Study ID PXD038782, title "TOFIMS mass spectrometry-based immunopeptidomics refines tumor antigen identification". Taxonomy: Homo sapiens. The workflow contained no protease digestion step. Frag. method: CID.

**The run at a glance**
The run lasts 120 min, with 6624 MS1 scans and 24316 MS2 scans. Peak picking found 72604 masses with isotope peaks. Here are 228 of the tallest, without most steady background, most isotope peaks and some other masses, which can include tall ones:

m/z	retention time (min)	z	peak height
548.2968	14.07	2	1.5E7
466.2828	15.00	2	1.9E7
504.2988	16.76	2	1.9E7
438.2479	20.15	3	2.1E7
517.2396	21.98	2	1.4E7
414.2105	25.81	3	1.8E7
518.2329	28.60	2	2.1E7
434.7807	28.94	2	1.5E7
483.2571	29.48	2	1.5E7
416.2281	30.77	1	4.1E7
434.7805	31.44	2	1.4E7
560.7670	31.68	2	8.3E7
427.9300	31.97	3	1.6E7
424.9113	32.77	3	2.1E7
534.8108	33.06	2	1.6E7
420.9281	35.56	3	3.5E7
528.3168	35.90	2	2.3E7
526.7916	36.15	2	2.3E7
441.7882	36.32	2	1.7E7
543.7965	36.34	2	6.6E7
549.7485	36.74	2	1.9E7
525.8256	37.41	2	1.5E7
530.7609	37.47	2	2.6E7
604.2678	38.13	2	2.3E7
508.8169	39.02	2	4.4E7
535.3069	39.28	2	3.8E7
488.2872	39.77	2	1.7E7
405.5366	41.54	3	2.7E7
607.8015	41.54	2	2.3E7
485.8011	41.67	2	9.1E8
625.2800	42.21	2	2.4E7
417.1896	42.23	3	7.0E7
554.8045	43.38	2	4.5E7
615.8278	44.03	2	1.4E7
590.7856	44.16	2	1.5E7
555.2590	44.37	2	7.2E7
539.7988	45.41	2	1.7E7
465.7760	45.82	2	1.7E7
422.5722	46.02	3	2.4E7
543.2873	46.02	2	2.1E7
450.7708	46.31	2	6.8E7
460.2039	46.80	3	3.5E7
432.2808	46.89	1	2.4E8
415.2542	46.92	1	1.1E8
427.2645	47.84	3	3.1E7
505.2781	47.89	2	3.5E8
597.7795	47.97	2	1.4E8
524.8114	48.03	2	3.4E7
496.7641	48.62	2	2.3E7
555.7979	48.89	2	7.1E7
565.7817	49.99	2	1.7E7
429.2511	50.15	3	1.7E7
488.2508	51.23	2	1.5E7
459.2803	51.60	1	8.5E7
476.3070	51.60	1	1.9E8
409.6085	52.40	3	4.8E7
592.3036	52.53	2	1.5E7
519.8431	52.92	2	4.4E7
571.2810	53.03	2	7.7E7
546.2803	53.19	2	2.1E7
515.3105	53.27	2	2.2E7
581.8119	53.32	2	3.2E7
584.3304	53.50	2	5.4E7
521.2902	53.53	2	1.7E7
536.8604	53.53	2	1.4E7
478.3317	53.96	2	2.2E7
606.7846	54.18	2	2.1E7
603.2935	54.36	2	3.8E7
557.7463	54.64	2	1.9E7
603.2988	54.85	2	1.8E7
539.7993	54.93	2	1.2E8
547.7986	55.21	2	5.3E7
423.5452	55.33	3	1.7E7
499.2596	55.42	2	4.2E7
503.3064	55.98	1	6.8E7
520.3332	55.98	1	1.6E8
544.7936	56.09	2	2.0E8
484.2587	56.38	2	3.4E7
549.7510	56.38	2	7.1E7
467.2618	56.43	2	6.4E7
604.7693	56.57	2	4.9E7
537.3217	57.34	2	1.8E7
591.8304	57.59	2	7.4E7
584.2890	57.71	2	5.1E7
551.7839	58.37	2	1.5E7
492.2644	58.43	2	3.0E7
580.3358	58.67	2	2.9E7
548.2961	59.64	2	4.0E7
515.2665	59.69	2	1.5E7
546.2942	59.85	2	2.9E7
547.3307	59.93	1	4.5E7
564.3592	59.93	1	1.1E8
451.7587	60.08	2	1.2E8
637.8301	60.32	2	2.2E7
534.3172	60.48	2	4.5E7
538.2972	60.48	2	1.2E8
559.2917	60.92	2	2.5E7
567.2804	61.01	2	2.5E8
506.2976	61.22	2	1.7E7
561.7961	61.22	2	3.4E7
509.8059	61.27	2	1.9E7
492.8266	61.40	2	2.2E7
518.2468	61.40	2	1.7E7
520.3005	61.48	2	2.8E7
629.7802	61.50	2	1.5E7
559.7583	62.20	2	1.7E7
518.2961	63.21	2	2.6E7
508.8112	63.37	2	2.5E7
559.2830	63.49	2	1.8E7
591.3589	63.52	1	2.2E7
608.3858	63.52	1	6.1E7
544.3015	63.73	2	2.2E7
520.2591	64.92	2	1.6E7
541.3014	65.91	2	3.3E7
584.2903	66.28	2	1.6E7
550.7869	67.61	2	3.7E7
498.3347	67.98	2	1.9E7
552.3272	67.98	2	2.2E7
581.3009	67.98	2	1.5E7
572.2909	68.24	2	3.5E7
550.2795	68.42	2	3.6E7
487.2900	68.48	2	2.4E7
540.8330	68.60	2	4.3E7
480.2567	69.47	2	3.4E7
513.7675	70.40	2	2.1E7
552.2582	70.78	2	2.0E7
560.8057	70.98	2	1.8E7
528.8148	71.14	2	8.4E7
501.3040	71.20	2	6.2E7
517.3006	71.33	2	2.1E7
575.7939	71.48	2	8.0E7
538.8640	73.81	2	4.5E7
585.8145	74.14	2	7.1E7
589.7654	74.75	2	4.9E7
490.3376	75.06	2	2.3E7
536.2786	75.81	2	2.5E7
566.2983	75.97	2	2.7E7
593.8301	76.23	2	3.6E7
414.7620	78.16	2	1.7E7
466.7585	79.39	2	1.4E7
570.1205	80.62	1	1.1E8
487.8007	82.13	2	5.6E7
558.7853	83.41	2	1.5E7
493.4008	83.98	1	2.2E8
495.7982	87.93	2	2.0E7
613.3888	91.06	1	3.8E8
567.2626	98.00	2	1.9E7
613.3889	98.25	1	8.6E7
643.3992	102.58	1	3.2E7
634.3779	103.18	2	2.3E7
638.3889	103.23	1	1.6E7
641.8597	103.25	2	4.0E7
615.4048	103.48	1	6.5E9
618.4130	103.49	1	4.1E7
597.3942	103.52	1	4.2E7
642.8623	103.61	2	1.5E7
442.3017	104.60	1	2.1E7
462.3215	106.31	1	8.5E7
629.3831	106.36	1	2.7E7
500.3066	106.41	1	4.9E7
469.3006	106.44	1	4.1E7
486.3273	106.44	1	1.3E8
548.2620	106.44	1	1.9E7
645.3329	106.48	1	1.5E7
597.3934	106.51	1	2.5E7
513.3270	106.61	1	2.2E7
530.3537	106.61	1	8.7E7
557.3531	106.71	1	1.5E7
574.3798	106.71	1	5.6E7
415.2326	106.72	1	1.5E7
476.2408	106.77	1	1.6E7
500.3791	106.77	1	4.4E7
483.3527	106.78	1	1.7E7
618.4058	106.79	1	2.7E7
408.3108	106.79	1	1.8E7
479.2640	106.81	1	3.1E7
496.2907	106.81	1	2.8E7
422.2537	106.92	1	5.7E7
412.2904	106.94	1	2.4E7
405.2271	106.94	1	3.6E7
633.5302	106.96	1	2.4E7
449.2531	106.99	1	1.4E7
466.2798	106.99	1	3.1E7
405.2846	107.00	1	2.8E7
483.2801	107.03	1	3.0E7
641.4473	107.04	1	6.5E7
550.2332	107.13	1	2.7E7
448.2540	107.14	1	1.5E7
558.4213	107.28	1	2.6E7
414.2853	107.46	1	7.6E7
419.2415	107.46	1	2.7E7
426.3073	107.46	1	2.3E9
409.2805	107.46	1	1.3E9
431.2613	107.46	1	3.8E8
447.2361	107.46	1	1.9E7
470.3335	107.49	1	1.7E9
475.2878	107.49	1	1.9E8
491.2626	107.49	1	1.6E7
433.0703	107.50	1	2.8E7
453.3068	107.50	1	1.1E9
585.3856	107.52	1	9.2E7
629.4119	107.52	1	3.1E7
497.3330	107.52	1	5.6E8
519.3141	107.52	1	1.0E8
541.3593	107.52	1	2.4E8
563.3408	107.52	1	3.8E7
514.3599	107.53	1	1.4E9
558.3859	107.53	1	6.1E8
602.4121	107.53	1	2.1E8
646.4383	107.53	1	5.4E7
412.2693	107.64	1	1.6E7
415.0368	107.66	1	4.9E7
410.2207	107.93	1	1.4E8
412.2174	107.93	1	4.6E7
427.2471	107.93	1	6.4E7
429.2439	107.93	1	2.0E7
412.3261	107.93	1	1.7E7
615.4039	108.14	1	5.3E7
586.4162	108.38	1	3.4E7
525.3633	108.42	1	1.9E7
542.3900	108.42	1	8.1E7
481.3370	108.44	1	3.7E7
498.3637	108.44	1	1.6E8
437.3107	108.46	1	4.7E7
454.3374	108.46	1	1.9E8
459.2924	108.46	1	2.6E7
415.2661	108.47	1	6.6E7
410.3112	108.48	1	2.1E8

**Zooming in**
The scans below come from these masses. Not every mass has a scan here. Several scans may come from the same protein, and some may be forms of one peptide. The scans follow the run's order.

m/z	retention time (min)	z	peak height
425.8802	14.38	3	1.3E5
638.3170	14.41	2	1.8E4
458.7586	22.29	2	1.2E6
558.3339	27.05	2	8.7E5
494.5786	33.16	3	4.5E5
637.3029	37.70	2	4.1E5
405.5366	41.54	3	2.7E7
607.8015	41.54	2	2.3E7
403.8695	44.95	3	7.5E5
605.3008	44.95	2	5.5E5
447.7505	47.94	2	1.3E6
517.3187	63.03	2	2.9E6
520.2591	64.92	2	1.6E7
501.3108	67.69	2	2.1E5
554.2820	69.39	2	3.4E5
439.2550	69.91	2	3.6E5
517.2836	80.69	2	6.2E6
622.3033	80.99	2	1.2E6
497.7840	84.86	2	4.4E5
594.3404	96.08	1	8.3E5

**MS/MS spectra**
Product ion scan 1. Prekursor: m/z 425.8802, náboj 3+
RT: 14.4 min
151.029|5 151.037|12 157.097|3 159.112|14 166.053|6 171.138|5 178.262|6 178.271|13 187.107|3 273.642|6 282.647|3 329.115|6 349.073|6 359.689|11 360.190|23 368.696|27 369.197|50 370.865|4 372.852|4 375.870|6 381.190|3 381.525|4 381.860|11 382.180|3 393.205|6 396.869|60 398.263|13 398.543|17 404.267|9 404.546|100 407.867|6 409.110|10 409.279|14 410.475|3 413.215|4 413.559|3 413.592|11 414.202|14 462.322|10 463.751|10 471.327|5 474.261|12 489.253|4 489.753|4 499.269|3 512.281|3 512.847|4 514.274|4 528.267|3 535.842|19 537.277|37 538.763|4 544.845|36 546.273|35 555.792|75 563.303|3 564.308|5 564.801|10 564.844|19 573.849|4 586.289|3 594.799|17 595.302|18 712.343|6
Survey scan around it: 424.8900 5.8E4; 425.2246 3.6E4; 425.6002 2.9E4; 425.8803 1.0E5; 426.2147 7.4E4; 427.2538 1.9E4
Peak annotations: 166.053 = y1, 329.115 = y2, 712.343 = y5, 489.253 = y7(2+), 546.273 = y8(2+), 594.799 = y9(2+), 396.869 = y9(3+), 282.647 = b5(2+), 474.261 = b8(2+), 555.792 = b9(2+), 514.274 = y8-64(2+), 586.289 = y9-17(2+), 273.642 = b5-18(2+), 157.097 = a2, 404.546 = parent-64(3+), 489.753 = y7(2+) 13C, 595.302 = y9(2+) 13C
Proposed peptide: SPNKHNRLYM[Oxidation], probability 0.99
Source protein: Elongation factor 2 (EEF2, P13639)

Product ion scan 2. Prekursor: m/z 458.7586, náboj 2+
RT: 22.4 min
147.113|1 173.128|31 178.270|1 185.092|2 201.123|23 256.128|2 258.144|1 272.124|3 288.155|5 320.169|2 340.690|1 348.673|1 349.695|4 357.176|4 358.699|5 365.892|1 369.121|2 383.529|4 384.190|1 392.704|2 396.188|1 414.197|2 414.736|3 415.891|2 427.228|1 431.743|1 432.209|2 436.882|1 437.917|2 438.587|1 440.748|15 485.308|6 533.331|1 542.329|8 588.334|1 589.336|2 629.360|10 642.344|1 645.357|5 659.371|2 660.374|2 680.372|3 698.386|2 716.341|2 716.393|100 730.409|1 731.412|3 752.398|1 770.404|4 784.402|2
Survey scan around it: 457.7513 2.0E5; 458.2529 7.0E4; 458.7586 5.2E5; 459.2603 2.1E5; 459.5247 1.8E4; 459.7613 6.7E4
Peak annotations: 147.113 = y1, 485.308 = y4, 542.329 = y5, 629.360 = y6, 716.393 = y7, 358.699 = y7(2+), 201.123 = b2, 288.155 = b3, 432.209 = b5, 642.344 = b7, 770.404 = b8, 258.144 = y2-17, 698.386 = y7-18, 349.695 = y7-18(2+), 357.176 = b4-18, 414.197 = b5-18, 752.398 = b8-18, 173.128 = a2
Proposed peptide: SISSGPIQK, probability 0.99
Source protein: Harmonin (USH1C, Q9Y6N9)

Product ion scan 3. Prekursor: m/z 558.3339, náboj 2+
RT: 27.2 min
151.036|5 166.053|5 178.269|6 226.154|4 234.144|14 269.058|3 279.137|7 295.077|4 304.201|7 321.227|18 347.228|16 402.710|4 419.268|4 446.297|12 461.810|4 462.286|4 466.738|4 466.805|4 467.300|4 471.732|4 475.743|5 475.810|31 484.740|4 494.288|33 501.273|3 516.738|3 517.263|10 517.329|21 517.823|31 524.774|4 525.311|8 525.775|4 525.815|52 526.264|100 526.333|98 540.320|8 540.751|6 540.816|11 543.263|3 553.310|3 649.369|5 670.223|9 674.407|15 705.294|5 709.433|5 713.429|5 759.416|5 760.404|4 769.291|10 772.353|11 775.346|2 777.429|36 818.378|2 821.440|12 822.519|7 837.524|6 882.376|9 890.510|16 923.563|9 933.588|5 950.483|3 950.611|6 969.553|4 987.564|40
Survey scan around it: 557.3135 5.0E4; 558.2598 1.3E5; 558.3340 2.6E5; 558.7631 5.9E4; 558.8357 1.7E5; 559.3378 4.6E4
Peak annotations: 166.053 = y1, 279.137 = y2, 649.369 = y5, 777.429 = y6, 890.510 = y7, 987.564 = y8, 494.288 = y8(2+), 226.154 = b2, 467.300 = b4, 837.524 = b7, 419.268 = b7(2+), 950.611 = b8, 475.810 = b8(2+), 713.429 = y6-64, 759.416 = y6-18, 760.404 = y6-17, 923.563 = y8-64, 969.553 = y8-18, 462.286 = y8-64(2+), 321.227 = b3-18, 933.588 = b8-17, 466.805 = b8-18(2+), 526.333 = parent-64(2+), 709.433 = PIQRTI internal
Proposed peptide: KPIQRTILM[Oxidation], probability 0.99
Source protein: Elongation factor 2 (EEF2, P13639)

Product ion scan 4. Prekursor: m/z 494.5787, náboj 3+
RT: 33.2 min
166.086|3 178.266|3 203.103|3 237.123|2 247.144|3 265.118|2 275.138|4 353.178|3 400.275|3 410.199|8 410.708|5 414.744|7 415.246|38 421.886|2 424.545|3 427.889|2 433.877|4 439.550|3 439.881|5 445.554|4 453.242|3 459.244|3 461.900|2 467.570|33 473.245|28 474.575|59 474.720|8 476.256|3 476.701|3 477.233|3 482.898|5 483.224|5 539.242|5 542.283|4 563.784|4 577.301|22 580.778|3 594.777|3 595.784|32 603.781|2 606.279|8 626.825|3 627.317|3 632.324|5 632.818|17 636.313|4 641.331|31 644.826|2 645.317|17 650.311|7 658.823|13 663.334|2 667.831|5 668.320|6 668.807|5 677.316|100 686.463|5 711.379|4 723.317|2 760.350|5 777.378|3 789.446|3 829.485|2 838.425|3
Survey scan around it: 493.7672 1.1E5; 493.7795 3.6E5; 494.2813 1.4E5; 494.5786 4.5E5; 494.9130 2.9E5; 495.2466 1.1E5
Peak annotations: 166.086 = y1, 459.244 = y3, 606.279 = y4, 353.178 = y5(2+), 410.199 = y6(2+), 474.720 = y7(2+), 539.242 = y8(2+), 595.784 = y9(2+), 677.316 = y10(2+), 663.334 = b5, 777.378 = b6, 658.823 = b10(2+), 542.283 = y4-64, 563.784 = y9-64(2+), 668.807 = y10-17(2+), 275.138 = b2-17, 645.317 = b5-18, 760.350 = b6-17, 650.311 = b10-17(2+), 473.245 = parent-64(3+)
Proposed peptide: KYLEENVM[Oxidation]RHF, probability 0.99
Source protein: Angiomotin (AMOT, Q4VCS5)

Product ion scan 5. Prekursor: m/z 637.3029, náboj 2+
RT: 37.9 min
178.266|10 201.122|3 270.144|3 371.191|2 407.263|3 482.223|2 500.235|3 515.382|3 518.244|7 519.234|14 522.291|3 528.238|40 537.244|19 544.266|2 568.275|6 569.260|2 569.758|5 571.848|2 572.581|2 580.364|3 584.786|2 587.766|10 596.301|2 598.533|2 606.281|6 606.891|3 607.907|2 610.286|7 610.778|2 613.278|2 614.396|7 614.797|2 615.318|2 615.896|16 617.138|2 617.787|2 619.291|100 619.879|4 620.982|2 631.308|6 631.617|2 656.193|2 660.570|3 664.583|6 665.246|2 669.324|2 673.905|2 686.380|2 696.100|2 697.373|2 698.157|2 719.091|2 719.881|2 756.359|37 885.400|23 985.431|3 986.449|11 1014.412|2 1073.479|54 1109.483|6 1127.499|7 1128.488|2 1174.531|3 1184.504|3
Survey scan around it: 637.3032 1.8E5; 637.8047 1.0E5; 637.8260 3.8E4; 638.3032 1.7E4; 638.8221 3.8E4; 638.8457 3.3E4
Peak annotations: 407.263 = y3, 522.291 = y4, 669.324 = y5, 756.359 = y6, 885.400 = y7, 986.449 = y8, 1073.479 = y9, 537.244 = y9(2+), 1174.531 = y10, 587.766 = y10(2+), 201.122 = b2, 518.244 = b5, 1014.412 = b9, 1127.499 = b10, 528.238 = y9-18(2+), 270.144 = b3-18, 371.191 = b4-18, 500.235 = b5-18, 1109.483 = b10-18
Proposed peptide: VTSTESM[Oxidation]DFLK, probability 0.99
Source protein: Nardilysin (NRDC, O43847)

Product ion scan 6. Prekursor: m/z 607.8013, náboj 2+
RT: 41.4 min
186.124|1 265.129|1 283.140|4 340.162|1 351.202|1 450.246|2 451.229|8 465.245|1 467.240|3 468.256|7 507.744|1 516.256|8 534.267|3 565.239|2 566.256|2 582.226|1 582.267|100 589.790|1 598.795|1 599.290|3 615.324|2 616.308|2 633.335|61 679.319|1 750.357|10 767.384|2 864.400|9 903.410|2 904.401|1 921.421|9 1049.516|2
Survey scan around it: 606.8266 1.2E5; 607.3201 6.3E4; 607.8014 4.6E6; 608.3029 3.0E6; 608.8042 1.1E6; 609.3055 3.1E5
Peak annotations: 351.202 = y3, 465.245 = y4, 633.335 = y6, 467.240 = b3, 582.267 = b4, 679.319 = b5, 340.162 = b5(2+), 750.357 = b6, 864.400 = b7, 921.421 = b8, 1049.516 = b9, 616.308 = y6-17, 565.239 = b4-17, 903.410 = b8-18, 904.401 = b8-17, 516.256 = b9-18(2+), 598.795 = parent-18(2+), 599.290 = parent-17(2+), 186.124 = GK internal, 283.140 = PAN internal, 468.256 = PANGK internal
Proposed peptide: RYFDPANGKF, probability 0.99
Source protein: Elongation factor 2 (EEF2, P13639)

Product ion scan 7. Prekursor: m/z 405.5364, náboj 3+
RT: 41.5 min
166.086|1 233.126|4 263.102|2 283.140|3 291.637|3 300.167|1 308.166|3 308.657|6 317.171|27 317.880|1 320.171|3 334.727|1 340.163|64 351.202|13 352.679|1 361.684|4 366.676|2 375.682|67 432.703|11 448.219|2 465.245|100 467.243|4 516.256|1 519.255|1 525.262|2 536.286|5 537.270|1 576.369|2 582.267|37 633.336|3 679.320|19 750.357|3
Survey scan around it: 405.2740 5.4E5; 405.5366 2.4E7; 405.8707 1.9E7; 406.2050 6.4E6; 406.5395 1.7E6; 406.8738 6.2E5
The same neutral mass as scan 6, in a different charge state and at about the same time. Recurring here: that scan's b3, b4, b5, b5(2+), b6, y3, y4 and y6.
Peak annotations: 166.086 = y1, 351.202 = y3, 465.245 = y4, 233.126 = y4(2+), 536.286 = y5, 633.336 = y6, 317.171 = y6(2+), 448.219 = y8(2+), 320.171 = b2, 467.243 = b3, 582.267 = b4, 291.637 = b4(2+), 679.320 = b5, 340.163 = b5(2+), 750.357 = b6, 375.682 = b6(2+), 432.703 = b7(2+), 525.262 = b9(2+), 519.255 = y5-17, 308.657 = y6-17(2+), 366.676 = b6-18(2+), 516.256 = b9-18(2+), 263.102 = FD internal, 283.140 = PAN internal, 300.167 = NGK internal
Proposed peptide: RYFDPANGKF, probability 0.99
Source protein: Elongation factor 2 (EEF2, P13639)

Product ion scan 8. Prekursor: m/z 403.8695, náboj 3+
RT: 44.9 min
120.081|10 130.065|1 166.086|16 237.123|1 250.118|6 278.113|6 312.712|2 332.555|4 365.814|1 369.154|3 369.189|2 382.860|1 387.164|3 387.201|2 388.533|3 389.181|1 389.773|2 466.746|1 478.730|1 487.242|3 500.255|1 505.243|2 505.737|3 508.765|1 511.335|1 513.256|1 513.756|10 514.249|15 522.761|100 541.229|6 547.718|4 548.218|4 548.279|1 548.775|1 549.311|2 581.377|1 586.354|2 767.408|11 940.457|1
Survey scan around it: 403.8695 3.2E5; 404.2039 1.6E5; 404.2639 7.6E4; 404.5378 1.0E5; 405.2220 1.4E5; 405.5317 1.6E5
Peak annotations: 166.086 = y1, 237.123 = y2, 466.746 = y7(2+), 548.279 = y8(2+), 278.113 = b2, 487.242 = b7(2+), 522.761 = b8(2+), 389.181 = b3-17, 478.730 = b7-17(2+), 513.756 = b8-18(2+), 514.249 = b8-17(2+), 250.118 = a2, 120.081 = immonium F, 548.775 = y8(2+) 13C
Proposed peptide: NYKKFYEAF, probability 0.98
Source protein: Heat shock protein HSP 90-beta (HSP90AB1, P08238)

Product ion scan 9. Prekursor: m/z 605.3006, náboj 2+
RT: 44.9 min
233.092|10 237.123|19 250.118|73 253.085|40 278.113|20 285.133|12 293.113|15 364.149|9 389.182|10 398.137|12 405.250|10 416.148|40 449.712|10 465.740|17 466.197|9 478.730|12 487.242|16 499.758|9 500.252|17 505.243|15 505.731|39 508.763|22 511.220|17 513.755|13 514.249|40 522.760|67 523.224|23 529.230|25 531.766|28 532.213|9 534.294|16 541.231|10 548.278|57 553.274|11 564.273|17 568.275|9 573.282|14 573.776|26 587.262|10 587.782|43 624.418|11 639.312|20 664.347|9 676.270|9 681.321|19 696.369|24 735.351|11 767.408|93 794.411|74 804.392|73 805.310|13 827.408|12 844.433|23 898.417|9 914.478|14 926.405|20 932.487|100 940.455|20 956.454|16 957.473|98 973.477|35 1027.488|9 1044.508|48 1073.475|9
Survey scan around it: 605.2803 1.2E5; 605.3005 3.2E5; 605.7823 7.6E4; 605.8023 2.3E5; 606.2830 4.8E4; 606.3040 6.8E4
Same neutral mass as scan 8, in a different charge state and at about the same time. Shared peaks include that scan's b2, b7(2+), b8(2+), y2 and y8(2+).
Peak annotations: 237.123 = y2, 529.230 = y4, 804.392 = y6, 932.487 = y7, 548.278 = y8(2+), 278.113 = b2, 844.433 = b6, 973.477 = b7, 487.242 = b7(2+), 1044.508 = b8, 522.760 = b8(2+), 511.220 = y4-18, 914.478 = y7-18, 389.182 = b3-17, 664.347 = b5-17, 827.408 = b6-17, 956.454 = b7-17, 478.730 = b7-17(2+), 1027.488 = b8-17, 513.755 = b8-18(2+), 514.249 = b8-17(2+), 250.118 = a2, 293.113 = YE internal, 364.149 = YEA internal, 568.275 = KFYE internal
Proposed peptide: NYKKFYEAF, probability 0.99
Source protein: Heat shock protein HSP 90-beta (HSP90AB1, P08238)
Apparently also in the isolation window: HFIAEHYM[Oxidation]F, 2+, precursor 605.77. Ions: 285.133 = b2, 735.351 = b6, 898.417 = b7, 926.405 = y7, 1073.475 = y8

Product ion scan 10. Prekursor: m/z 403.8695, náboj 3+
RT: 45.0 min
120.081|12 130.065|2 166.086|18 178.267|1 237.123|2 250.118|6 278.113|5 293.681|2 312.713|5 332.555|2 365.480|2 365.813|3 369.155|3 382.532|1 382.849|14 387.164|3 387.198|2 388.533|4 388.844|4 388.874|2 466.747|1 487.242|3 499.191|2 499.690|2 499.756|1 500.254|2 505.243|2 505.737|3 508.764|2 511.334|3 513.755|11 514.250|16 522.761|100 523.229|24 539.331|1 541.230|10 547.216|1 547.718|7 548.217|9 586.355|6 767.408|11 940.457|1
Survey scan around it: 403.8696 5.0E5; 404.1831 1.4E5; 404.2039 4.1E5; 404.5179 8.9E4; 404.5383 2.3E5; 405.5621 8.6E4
Same precursor as scan 8 and at about the same time. Shared peaks include scan 8's b2, b7(2+), b8(2+), y1, y2 and y7(2+).
Peak annotations: 166.086 = y1, 237.123 = y2, 466.747 = y7(2+), 278.113 = b2, 487.242 = b7(2+), 522.761 = b8(2+), 513.755 = b8-18(2+), 514.250 = b8-17(2+), 250.118 = a2, 120.081 = immonium F
Proposed peptide: NYKKFYEAF, probability 0.90
Source protein: Heat shock protein HSP 90-beta (HSP90AB1, P08238)

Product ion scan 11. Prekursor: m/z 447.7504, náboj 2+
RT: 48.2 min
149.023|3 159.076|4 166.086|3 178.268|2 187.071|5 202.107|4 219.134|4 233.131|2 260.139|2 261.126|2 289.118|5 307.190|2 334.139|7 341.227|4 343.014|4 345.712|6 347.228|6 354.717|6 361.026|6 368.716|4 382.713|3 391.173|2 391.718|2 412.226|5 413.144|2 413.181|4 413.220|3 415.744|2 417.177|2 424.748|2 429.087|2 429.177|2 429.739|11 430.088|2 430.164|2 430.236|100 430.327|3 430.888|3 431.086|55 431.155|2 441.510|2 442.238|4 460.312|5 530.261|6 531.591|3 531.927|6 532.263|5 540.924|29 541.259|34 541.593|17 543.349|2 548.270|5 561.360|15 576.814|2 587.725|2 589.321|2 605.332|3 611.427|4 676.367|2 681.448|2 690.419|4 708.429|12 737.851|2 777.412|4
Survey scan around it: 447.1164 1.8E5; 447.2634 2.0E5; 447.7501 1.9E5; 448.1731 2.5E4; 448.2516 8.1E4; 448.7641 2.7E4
Peak annotations: 219.134 = y2, 347.228 = y3, 460.312 = y4, 561.360 = y5, 708.429 = y6, 354.717 = y6(2+), 187.071 = b2, 334.139 = b3, 548.270 = b5, 676.367 = b6, 777.412 = b7, 543.349 = y5-18, 690.419 = y6-18, 345.712 = y6-18(2+), 417.177 = b4-18, 530.261 = b5-18, 159.076 = a2
Proposed peptide: DAFTIKTV, probability 0.99
Source protein: Interferon-induced helicase C domain-containing protein 1 (IFIH1, Q9BYX4)

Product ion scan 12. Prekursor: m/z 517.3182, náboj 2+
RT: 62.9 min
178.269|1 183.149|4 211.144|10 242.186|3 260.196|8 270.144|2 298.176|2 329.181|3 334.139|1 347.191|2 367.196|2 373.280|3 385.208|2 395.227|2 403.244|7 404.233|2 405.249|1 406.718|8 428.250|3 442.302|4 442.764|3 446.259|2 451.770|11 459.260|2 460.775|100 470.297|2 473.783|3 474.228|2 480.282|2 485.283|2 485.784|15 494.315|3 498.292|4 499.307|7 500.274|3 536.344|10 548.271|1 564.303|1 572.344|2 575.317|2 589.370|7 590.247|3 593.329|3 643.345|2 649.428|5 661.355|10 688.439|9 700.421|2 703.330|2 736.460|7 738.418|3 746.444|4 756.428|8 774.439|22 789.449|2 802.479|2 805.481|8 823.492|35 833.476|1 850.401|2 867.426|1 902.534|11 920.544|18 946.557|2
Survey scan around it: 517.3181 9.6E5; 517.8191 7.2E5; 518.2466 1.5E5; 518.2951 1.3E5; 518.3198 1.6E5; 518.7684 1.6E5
Peak annotations: 260.196 = y2, 373.280 = y3, 536.344 = y4, 649.428 = y5, 736.460 = y6, 823.492 = y7, 920.544 = y8, 460.775 = y8(2+), 211.144 = b2, 298.176 = b3, 385.208 = b4, 498.292 = b5, 661.355 = b6, 774.439 = b7, 902.534 = b8, 451.770 = b8(2+), 242.186 = y2-18, 805.481 = y7-18, 403.244 = y7-18(2+), 367.196 = b4-18, 480.282 = b5-18, 643.345 = b6-18, 756.428 = b7-18, 442.764 = b8-18(2+), 183.149 = a2, 470.297 = a5, 746.444 = a7, 405.249 = YLK internal, 548.271 = PSSLY internal
Proposed peptide: LPSSLYLKI, probability 0.99
Source protein: Sodium-coupled neutral amino acid symporter 1 (SLC38A1, Q9H2H9)
Apparently also in the isolation window: KSLLFVNTL, 2+, precursor 517.82. Ions: 347.191 = y3, 442.302 = b4, 446.259 = y4, 589.370 = b5, 593.329 = y5, 688.439 = b6, 802.479 = b7

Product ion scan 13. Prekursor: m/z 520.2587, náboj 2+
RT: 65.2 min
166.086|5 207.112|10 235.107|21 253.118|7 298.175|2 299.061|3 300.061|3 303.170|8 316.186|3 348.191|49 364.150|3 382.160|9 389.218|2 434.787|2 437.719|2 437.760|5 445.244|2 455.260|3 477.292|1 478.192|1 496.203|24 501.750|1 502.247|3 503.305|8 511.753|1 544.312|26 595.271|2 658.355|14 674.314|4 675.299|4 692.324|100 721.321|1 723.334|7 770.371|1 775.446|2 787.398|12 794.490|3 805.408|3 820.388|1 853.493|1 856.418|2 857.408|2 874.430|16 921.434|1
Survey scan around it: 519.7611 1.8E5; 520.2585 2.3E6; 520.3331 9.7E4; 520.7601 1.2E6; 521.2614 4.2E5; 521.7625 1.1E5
Peak annotations: 166.086 = y1, 253.118 = y2, 382.160 = y3, 496.203 = y4, 595.271 = y5, 692.324 = y6, 805.408 = y7, 235.107 = b2, 348.191 = b3, 445.244 = b4, 544.312 = b5, 658.355 = b6, 787.398 = b7, 874.430 = b8, 364.150 = y3-18, 478.192 = y4-18, 674.314 = y6-18, 675.299 = y6-17, 770.371 = b7-17, 856.418 = b8-18, 857.408 = b8-17, 207.112 = a2
Proposed peptide: AYLPVNESF, probability 0.99
Source protein: Elongation factor 2 (EEF2, P13639)

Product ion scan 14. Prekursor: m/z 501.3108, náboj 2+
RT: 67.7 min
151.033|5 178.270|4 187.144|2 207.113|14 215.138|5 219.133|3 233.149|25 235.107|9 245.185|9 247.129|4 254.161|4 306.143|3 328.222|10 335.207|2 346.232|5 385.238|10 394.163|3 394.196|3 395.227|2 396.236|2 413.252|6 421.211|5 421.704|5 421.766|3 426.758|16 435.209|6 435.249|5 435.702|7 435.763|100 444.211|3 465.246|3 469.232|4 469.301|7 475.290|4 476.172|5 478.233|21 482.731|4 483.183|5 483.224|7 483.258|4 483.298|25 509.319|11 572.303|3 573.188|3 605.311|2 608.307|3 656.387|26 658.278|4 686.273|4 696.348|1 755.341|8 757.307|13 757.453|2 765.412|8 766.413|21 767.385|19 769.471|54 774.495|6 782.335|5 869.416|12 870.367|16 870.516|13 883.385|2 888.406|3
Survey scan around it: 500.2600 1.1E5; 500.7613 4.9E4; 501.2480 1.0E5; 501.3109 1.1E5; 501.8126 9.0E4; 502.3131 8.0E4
Peak annotations: 233.149 = y2, 346.232 = y3, 254.161 = b2, 396.236 = b4, 509.319 = b5, 656.387 = b6, 769.471 = b7, 385.238 = b7(2+), 870.516 = b8, 435.763 = b8(2+), 215.138 = y2-18, 328.222 = y3-18, 475.290 = y4-18, 426.758 = b8-18(2+)
Proposed peptide: RPAALFLTL, probability 0.99
Source protein: C-type lectin domain family 12 member A (CLEC12A, Q5QGZ9)

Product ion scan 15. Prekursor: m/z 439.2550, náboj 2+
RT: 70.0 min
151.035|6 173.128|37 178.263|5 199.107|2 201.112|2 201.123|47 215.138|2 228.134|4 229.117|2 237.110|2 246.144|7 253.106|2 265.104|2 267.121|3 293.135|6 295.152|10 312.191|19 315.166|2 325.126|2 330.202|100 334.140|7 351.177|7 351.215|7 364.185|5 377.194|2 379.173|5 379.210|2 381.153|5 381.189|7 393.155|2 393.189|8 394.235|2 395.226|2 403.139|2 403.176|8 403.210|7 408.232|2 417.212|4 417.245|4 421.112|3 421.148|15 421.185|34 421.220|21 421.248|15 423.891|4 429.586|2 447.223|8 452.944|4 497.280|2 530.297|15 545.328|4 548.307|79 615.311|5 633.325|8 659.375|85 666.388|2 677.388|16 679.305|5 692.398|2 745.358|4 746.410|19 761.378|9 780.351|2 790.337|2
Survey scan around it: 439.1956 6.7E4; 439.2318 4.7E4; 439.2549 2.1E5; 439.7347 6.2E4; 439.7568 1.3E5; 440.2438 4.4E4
Peak annotations: 330.202 = y3, 677.388 = y6, 201.123 = b2, 364.185 = b3, 548.307 = b5, 746.410 = b7, 215.138 = y2-18, 312.191 = y3-18, 659.375 = y6-18, 417.212 = b4-18, 530.297 = b5-18, 173.128 = a2, 199.107 = PT internal
Proposed peptide: TVYALPTI, probability 0.65
Source protein: Sodium-coupled neutral amino acid symporter 1 (SLC38A1, Q9H2H9), if the peptide is right

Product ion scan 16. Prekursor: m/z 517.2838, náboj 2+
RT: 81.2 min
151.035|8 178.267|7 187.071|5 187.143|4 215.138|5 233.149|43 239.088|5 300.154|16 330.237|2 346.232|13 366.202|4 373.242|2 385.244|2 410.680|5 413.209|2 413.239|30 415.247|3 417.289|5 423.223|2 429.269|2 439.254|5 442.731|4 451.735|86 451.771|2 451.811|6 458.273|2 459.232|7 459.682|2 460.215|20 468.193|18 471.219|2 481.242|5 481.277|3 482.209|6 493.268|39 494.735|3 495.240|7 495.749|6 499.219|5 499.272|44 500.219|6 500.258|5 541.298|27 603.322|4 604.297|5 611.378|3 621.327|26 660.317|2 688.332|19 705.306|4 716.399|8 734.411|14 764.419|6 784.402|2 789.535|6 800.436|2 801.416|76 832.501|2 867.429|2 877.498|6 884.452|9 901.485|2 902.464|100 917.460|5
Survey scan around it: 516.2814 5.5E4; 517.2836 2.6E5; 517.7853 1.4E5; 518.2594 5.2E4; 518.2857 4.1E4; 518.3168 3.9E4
Peak annotations: 233.149 = y2, 346.232 = y3, 493.268 = y4, 621.327 = y5, 734.411 = y6, 187.071 = b2, 300.154 = b3, 413.239 = b4, 541.298 = b5, 688.332 = b6, 801.416 = b7, 902.464 = b8, 215.138 = y2-18, 429.269 = y4-64, 604.297 = y5-17, 716.399 = y6-18, 884.452 = b8-18, 385.244 = a4
Proposed peptide: DALLQM[Oxidation]ITI, probability 0.99
Source protein: Elongation factor 2 (EEF2, P13639)

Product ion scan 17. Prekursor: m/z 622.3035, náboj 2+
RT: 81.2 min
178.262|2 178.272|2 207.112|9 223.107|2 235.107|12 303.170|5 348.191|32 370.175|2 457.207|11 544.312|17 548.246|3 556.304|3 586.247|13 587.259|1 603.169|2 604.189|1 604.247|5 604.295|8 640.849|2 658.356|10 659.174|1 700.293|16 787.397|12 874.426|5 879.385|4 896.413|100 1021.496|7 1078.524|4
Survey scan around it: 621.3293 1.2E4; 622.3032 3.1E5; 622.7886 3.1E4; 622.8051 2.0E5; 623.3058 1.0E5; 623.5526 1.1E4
Against scan 13, the neutral mass is about 204.09 Da heavier. Recurring here: scan 13's b2, b3, b5, b6, b7 and b8. Shifted by that mass: that scan's y1 to 370.175 (y3 here), y2 to 457.207 (y4 here), y3 to 586.247 (y5 here), y4 to 700.293 (y6 here), y6 to 896.413 (y8 here).
Peak annotations: 223.107 = y2, 370.175 = y3, 457.207 = y4, 586.247 = y5, 700.293 = y6, 896.413 = y8, 235.107 = b2, 348.191 = b3, 544.312 = b5, 658.356 = b6, 787.397 = b7, 874.426 = b8, 1021.496 = b9, 1078.524 = b10, 879.385 = y8-17, 207.112 = a2
Proposed peptide: AYLPVNESFGF, probability 0.99
Source protein: Elongation factor 2 (EEF2, P13639)

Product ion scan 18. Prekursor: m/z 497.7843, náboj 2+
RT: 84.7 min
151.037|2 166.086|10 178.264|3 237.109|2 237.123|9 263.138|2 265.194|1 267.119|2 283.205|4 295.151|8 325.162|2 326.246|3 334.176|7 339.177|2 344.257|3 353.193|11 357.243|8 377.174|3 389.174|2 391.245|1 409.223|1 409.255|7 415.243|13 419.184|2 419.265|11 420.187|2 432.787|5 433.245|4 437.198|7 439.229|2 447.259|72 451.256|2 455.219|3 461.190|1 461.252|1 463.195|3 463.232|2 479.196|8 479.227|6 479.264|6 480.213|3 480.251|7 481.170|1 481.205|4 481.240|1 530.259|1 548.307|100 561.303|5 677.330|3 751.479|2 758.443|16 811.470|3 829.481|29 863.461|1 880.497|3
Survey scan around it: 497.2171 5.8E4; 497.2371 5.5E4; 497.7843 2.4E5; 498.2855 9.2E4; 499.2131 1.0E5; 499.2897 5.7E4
Peak annotations: 166.086 = y1, 237.123 = y2, 451.256 = y4, 548.307 = y5, 263.138 = b2, 334.176 = b3, 447.259 = b4, 758.443 = b7, 829.481 = b8, 433.245 = y4-18, 811.470 = b8-18, 419.265 = a4
Proposed peptide: VYALPTIAF, probability 0.99
Source protein: Sodium-coupled neutral amino acid symporter 1 (SLC38A1, Q9H2H9)

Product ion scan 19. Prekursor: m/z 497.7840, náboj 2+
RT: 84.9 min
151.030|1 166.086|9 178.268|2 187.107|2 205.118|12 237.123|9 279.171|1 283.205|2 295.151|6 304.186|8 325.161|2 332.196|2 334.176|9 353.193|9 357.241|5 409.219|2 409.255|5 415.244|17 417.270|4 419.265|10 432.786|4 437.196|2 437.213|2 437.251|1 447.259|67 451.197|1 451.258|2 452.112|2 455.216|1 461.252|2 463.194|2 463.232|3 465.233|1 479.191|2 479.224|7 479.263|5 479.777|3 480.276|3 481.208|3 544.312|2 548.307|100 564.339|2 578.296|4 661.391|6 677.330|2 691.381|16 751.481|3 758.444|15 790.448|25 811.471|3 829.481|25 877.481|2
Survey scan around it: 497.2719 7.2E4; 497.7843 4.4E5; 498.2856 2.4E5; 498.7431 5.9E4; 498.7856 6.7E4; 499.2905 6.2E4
The same precursor as scan 18 and at about the same time. Shared peaks include that scan's b3, b4, b7, b8, y1, y2, y4 and y5.
Peak annotations: 166.086 = y1, 237.123 = y2, 451.258 = y4, 548.307 = y5, 661.391 = y6, 334.176 = b3, 447.259 = b4, 544.312 = b5, 758.444 = b7, 829.481 = b8, 332.196 = y3-18, 877.481 = y8-18, 811.471 = b8-18, 419.265 = a4
Proposed peptide: VYALPTIAF, probability 0.99
Source protein: Sodium-coupled neutral amino acid symporter 1 (SLC38A1, Q9H2H9)

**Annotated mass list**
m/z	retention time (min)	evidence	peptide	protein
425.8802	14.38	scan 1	SPNKHNRLYM[Oxidation]	EEF2
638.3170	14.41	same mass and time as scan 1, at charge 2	SPNKHNRLYM[Oxidation]	EEF2
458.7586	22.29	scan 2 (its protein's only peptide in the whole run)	SISSGPIQK	USH1C (rests on one peptide)
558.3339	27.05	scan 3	KPIQRTILM[Oxidation]	EEF2
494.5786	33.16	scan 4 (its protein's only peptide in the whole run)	KYLEENVM[Oxidation]RHF	AMOT (rests on one peptide)
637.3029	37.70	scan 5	VTSTESM[Oxidation]DFLK	NRDC
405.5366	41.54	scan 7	RYFDPANGKF	EEF2
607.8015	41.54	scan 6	RYFDPANGKF	EEF2
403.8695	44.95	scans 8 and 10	NYKKFYEAF	HSP90AB1
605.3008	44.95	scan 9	NYKKFYEAF	HSP90AB1
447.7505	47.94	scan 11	DAFTIKTV	IFIH1
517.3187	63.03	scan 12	LPSSLYLKI	SLC38A1
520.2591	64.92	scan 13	AYLPVNESF	EEF2
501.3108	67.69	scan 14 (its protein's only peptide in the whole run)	RPAALFLTL	CLEC12A (rests on one peptide)
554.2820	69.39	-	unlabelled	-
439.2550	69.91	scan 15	TVYALPTI (uncertain)	SLC38A1, if the peptide is right
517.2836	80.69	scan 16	DALLQM[Oxidation]ITI	EEF2
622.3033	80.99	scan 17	AYLPVNESFGF	EEF2
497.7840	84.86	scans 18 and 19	VYALPTIAF	SLC38A1
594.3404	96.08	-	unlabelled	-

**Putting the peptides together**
- Scans 1, 3, 6, 7, 13, 16 and 17: 6 peptides of Elongation factor 2 (EEF2, P13639). These scans cover residues 264-273, 348-356, 445-453, 595-604 and 786-796 of its 858 residues.
- Scans 12, 18 and 19: 2 peptides of Sodium-coupled neutral amino acid symporter 1 (SLC38A1, Q9H2H9). These scans cover residues 276-284 and 433-441 of its 487 residues. Scan 15 may belong here too.